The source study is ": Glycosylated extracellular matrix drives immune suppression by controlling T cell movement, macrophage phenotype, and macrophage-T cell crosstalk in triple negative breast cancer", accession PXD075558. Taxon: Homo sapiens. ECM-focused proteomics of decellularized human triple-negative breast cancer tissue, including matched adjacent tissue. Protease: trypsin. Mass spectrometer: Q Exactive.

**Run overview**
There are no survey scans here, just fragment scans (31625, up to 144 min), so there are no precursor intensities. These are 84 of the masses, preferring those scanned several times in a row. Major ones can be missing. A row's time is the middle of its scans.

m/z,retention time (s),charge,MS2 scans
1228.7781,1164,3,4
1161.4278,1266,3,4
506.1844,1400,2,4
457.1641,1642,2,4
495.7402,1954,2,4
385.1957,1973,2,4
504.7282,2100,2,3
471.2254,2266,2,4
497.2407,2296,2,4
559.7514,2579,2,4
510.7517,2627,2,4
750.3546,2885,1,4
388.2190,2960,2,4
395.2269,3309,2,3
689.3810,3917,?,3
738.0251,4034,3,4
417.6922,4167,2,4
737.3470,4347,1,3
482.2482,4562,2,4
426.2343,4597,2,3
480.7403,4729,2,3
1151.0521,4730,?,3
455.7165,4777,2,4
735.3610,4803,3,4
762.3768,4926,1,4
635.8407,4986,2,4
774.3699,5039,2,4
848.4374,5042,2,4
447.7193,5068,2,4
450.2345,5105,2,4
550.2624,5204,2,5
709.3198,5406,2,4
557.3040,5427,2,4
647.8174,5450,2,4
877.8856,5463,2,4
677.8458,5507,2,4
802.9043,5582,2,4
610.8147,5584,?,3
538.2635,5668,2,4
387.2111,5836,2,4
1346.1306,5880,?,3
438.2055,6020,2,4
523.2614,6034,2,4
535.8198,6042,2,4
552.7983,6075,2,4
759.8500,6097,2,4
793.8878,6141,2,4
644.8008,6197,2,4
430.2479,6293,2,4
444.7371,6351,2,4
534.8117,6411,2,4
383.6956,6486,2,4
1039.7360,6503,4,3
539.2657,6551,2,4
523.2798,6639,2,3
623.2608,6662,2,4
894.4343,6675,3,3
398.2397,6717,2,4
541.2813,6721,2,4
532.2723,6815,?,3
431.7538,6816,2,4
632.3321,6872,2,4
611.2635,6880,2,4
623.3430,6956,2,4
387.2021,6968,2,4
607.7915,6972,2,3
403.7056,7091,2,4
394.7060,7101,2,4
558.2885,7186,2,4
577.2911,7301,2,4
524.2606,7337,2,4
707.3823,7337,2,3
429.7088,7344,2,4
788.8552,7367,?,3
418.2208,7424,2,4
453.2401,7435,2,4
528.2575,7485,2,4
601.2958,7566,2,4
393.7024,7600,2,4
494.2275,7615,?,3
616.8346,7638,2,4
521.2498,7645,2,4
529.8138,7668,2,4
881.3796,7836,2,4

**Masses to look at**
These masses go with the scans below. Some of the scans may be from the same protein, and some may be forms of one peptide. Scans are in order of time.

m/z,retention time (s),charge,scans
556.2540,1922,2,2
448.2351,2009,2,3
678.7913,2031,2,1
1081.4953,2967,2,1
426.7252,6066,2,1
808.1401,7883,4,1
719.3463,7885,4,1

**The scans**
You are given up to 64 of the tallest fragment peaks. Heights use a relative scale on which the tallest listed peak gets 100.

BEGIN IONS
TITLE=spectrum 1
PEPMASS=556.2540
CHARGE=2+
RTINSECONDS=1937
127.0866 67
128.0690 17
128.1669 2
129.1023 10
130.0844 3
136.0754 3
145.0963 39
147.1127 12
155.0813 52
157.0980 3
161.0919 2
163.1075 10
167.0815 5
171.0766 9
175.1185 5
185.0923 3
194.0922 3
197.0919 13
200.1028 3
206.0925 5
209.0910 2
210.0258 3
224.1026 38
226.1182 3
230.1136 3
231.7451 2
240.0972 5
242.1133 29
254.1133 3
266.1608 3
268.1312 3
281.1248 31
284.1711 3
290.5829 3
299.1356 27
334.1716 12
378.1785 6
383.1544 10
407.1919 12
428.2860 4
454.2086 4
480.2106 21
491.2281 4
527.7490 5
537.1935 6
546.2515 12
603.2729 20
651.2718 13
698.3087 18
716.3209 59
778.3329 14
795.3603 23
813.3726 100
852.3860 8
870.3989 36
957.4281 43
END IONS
Candidates, best first: no confident match

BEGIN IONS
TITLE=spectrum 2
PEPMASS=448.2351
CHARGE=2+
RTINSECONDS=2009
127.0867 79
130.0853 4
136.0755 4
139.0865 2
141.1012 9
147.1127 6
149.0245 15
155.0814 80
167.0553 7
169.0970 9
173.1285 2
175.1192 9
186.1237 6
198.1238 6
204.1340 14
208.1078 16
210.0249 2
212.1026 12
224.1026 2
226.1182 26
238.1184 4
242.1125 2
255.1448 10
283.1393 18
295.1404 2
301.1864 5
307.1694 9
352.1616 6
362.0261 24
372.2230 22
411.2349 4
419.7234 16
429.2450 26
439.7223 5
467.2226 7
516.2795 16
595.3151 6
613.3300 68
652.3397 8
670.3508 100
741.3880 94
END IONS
Candidates, best first:
1. GPAGPSGPAGK (99%)
Source protein: Collagen alpha-2(I) chain (COL1A2, P08123)
Matched peaks: 127.0867 is a2 | 130.0853 is y1-NH3 | 141.1012 is int PA-CO | 147.1127 is y1 | 155.0814 is b2 | 169.0970 is int PA | 186.1237 is y2-H2O | 198.1238 is a3 | 204.1340 is y2 | 208.1078 is b3-H2O | 224.1026 is int GPS-H2O | 226.1182 is b3 | 242.1125 is int GPS | 255.1448 is a4 | 283.1393 is b4 | 307.1694 is y7 2+ | 372.2230 is y4 | 419.7234 is y10 2+ | 429.2450 is y5 | 439.7223 is prec-NH3 2+ | 467.2226 is b6 | 516.2795 is y6 | 595.3151 is y7-H2O | 613.3300 is y7 | 652.3397 is y8-H2O | 670.3508 is y8 | 741.3880 is y9

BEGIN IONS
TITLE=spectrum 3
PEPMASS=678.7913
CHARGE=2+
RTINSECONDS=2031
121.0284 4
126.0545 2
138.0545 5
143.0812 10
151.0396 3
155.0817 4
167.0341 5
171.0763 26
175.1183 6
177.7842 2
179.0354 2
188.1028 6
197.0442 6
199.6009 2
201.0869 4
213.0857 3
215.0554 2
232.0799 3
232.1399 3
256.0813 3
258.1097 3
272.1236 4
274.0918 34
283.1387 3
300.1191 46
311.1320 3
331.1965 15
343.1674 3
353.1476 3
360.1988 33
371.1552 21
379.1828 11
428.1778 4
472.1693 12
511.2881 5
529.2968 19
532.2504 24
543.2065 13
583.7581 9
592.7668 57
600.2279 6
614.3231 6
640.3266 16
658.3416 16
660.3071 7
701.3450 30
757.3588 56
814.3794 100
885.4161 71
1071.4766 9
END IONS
Candidates, best first:
1. GDP(+15.99)GEAGPQGDQGR (90%)
Source protein: Collagen alpha-1(VI) chain (COL6A1, P12109)
Matched peaks: 143.0812 is int P(+15.99)G-CO | 155.0817 is int GP | 171.0763 is int P(+15.99)G | 175.1183 is y1 | 201.0869 is int EA | 232.1399 is y2 | 258.1097 is a3 | 283.1387 is int GPQ | 300.1191 is int P(+15.99)GE | 343.1674 is y3-NH3 | 360.1988 is y3 | 371.1552 is int P(+15.99)GEA | 379.1828 is y7 2+ | 428.1778 is int P(+15.99)GEAG | 472.1693 is b5 | 532.2504 is y5 | 543.2065 is b6 | 583.7581 is y12-H2O 2+ | 592.7668 is y12 2+ | 600.2279 is b7 | 660.3071 is y6 | 757.3588 is y7 | 814.3794 is y8 | 885.4161 is y9 | 1071.4766 is y11

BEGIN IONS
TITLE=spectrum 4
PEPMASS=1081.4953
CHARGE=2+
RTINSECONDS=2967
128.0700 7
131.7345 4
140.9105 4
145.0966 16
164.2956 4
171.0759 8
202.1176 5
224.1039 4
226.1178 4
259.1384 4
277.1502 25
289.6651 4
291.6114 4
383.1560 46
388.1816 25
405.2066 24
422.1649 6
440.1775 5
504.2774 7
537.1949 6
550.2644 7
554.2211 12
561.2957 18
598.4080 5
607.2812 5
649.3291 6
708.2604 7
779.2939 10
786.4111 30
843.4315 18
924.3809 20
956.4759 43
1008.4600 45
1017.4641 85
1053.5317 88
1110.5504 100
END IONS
Candidates, best first: unidentified

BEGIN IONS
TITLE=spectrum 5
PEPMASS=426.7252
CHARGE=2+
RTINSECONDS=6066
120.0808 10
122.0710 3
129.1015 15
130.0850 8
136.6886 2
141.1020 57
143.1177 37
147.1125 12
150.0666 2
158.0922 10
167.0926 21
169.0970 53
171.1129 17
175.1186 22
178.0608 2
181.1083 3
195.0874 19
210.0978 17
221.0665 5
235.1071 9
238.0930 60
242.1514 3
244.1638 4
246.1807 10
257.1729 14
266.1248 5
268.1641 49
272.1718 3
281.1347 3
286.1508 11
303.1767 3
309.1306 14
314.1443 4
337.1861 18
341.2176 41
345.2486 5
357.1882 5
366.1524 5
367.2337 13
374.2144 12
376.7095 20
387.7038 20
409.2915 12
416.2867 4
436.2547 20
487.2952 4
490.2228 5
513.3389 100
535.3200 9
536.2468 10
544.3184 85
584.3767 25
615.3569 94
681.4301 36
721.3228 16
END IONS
Candidates, best first:
1. (+43.01)-GHAGLAGAR (85%)
2. something else (15%)
Source protein: Collagen alpha-2(I) chain (COL1A2, P08123)
Matched peaks: 158.0922 is y1-NH3 | 175.1186 is y1 | 210.0978 is a2 | 238.0930 is b2 | 242.1514 is int AGL | 266.1248 is int HAG | 281.1347 is a3 | 286.1508 is y3-NH3 | 303.1767 is y3 | 309.1306 is b3 | 357.1882 is y4-NH3 | 366.1524 is b4 | 374.2144 is y4 | 376.7095 is y8 2+ | 487.2952 is y5 | 544.3184 is y6 | 615.3569 is y7

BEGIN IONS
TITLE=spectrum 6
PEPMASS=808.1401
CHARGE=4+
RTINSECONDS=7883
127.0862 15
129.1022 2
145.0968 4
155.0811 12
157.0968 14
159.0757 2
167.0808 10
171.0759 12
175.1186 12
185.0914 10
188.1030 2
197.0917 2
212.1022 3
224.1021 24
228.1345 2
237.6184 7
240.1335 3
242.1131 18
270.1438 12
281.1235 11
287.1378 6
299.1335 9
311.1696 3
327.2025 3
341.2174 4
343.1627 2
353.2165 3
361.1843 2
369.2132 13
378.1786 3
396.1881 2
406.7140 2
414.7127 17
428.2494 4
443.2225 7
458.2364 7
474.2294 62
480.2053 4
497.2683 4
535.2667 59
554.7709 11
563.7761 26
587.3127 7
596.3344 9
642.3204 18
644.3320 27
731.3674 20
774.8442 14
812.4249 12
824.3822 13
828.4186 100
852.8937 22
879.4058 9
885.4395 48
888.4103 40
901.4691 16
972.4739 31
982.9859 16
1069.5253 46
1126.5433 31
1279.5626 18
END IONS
Candidates, best first:
1. GPSGPP(+15.99)GP(+15.99)DGNKGEP(+15.99)GVVGAVGTAGPSGPSGLP(+15.99)GER (60%)
2. GPSGP(+15.99)P(+15.99)GPDGNKGEP(+15.99)GVVGAVGTAGPSGPSGLP(+15.99)GER (5%)
3. something else (35%)
Source protein: Collagen alpha-2(I) chain (COL1A2, P08123), if the peptide is right
Matched peaks, taking the likeliest candidate: 127.0862 is a2 | 129.1022 is int GV-CO | 155.0811 is b2 | 157.0968 is int GV | 159.0757 is int GT | 167.0808 is int PS-H2O | 171.0759 is int P(+15.99)G | 175.1186 is y1 | 185.0914 is int PS | 224.1021 is b3-H2O | 228.1345 is int VGA | 237.6184 is y4 2+ | 242.1131 is b3 | 270.1438 is int P(+15.99)GV | 281.1235 is b4-H2O | 287.1378 is y2-NH3 | 299.1335 is b4 | 327.2025 is int VVGA | 361.1843 is y3 | 369.2132 is int P(+15.99)GVV | 378.1786 is b5-H2O | 396.1881 is b5 | 414.7127 is y8 2+ | 443.2225 is y9 2+ | 474.2294 is y4 | 497.2683 is int P(+15.99)GVVGA | 535.2667 is y11 2+ | 554.7709 is y12-H2O 2+ | 563.7761 is y12 2+ | 587.3127 is y5 | 644.3320 is y6 | 731.3674 is y7 | 774.8442 is b17 2+ | 824.3822 is b18 2+ | 828.4186 is y8 | 852.8937 is b19 2+ | 879.4058 is b20-H2O 2+ | 885.4395 is y9 | 888.4103 is b20 2+ | 972.4739 is y10 | 1069.5253 is y11 | 1126.5433 is y12 | 1279.5626 is b14

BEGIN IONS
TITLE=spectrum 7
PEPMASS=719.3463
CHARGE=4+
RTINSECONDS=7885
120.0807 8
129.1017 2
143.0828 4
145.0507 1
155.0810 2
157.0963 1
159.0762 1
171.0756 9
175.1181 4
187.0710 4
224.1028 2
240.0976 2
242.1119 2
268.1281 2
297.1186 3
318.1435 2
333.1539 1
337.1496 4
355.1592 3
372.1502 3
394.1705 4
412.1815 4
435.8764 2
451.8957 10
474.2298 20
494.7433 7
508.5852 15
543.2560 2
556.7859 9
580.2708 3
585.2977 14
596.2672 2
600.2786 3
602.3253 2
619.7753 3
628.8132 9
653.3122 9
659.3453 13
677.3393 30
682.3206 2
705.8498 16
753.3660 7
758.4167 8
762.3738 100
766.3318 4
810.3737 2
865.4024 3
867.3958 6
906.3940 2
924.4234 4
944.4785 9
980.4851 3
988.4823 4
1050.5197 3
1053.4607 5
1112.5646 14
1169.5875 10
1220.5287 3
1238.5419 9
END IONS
Candidates, best first:
1. GEQGPP(+15.99)GPP(+15.99)GFQGLP(+15.99)GPSGPAGEVGKP(+15.99)GER (60%)
2. something else (40%)
Source protein: Collagen alpha-2(I) chain (COL1A2, P08123), if the peptide is right
Matched peaks: 120.0807 is imm(F) | 129.1017 is int VG-CO | 143.0828 is int P(+15.99)G-CO | 155.0810 is int GP | 157.0963 is int VG | 159.0762 is a2 | 171.0756 is int P(+15.99)G | 175.1181 is y1 | 187.0710 is b2 | 224.1028 is int GPS-H2O | 242.1119 is int GPS | 268.1281 is int GPP(+15.99) | 297.1186 is b3-H2O | 318.1435 is int P(+15.99)GF | 333.1539 is int GFQ | 355.1592 is int P(+15.99)GPS | 372.1502 is b4 | 412.1815 is int EQGP | 451.8957 is y14 3+ | 474.2298 is y4 | 508.5852 is y16 3+ | 543.2560 is int PP(+15.99)GFQ | 556.7859 is y11 2+ | 585.2977 is y12 2+ | 600.2786 is int PP(+15.99)GFQG | 602.3253 is y5 | 628.8132 is y13 2+ | 659.3453 is y6 | 677.3393 is y14 2+ | 705.8498 is y15 2+ | 753.3660 is y16-H2O 2+ | 758.4167 is y7 | 762.3738 is y16 2+ | 906.3940 is b10 | 944.4785 is y9 | 1053.4607 is b11 | 1112.5646 is y11 | 1169.5875 is y12 | 1220.5287 is b13-H2O | 1238.5419 is b13

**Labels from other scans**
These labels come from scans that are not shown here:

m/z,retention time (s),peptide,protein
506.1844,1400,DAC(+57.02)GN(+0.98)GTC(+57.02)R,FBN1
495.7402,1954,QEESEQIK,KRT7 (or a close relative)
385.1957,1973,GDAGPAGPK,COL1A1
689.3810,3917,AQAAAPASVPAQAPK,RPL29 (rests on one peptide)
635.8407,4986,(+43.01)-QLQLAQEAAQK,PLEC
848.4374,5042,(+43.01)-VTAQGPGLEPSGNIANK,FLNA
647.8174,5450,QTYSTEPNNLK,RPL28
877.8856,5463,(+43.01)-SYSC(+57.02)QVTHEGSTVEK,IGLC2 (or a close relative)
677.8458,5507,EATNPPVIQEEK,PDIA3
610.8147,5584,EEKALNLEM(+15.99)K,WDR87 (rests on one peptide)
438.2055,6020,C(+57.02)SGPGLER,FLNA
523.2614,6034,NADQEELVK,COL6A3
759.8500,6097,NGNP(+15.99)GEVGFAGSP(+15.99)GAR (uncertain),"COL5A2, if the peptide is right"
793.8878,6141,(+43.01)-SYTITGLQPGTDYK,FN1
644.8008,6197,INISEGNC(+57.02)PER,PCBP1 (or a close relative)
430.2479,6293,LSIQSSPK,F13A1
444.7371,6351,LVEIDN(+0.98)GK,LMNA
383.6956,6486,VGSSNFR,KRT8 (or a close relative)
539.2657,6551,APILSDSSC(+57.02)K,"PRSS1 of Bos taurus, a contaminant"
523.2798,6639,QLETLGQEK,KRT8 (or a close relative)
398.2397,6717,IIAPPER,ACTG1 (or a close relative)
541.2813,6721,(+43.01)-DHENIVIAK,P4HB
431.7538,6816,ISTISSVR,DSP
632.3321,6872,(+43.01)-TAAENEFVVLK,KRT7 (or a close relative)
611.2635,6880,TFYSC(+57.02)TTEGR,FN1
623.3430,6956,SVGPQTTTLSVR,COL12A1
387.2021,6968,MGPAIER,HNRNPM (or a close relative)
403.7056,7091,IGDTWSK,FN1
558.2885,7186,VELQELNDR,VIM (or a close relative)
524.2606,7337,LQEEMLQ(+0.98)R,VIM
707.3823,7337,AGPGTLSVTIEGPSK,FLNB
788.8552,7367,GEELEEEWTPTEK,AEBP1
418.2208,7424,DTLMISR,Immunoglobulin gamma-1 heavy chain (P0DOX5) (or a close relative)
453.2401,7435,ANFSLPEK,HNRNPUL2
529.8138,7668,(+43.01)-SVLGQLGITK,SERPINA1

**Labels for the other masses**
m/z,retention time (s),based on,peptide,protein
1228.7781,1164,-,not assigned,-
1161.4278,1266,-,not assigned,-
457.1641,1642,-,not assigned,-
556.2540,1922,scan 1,not assigned,-
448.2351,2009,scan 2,GPAGPSGPAGK,COL1A2
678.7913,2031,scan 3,GDP(+15.99)GEAGPQGDQGR,COL6A1
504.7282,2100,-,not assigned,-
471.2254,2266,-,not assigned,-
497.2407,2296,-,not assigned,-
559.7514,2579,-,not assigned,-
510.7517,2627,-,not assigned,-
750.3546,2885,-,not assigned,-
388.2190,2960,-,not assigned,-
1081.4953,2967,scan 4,not assigned,-
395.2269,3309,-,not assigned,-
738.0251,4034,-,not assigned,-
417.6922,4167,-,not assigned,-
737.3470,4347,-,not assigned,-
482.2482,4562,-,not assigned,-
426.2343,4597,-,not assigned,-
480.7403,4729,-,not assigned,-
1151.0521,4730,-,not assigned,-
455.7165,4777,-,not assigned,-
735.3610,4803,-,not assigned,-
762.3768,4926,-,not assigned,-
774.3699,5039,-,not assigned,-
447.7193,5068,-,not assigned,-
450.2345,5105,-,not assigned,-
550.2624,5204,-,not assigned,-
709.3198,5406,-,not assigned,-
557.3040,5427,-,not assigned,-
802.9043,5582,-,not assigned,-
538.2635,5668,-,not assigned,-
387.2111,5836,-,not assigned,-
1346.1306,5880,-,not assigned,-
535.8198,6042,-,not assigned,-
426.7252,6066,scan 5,(+43.01)-GHAGLAGAR,COL1A2
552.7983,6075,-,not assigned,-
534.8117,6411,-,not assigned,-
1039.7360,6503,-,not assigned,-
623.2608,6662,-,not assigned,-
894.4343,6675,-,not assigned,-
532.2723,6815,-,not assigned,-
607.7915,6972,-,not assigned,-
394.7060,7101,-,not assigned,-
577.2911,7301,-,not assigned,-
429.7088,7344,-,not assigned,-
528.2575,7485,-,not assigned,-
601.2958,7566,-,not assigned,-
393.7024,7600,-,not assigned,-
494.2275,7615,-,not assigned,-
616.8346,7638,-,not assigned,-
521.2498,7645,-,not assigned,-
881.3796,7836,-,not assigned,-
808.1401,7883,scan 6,GPSGPP(+15.99)GP(+15.99)DGNKGEP(+15.99)GVVGAVGTAGPSGPSGLP(+15.99)GER (uncertain),"COL1A2, if the peptide is right"
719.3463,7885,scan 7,GEQGPP(+15.99)GPP(+15.99)GFQGLP(+15.99)GPSGPAGEVGKP(+15.99)GER (uncertain),"COL1A2, if the peptide is right"

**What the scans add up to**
- Scans 2 and 5: 2 peptides of Collagen alpha-2(I) chain (COL1A2, P08123). These scans cover residues 511-519 and 1054-1064 of its 1366 residues. Scans 6 and 7 may belong here too.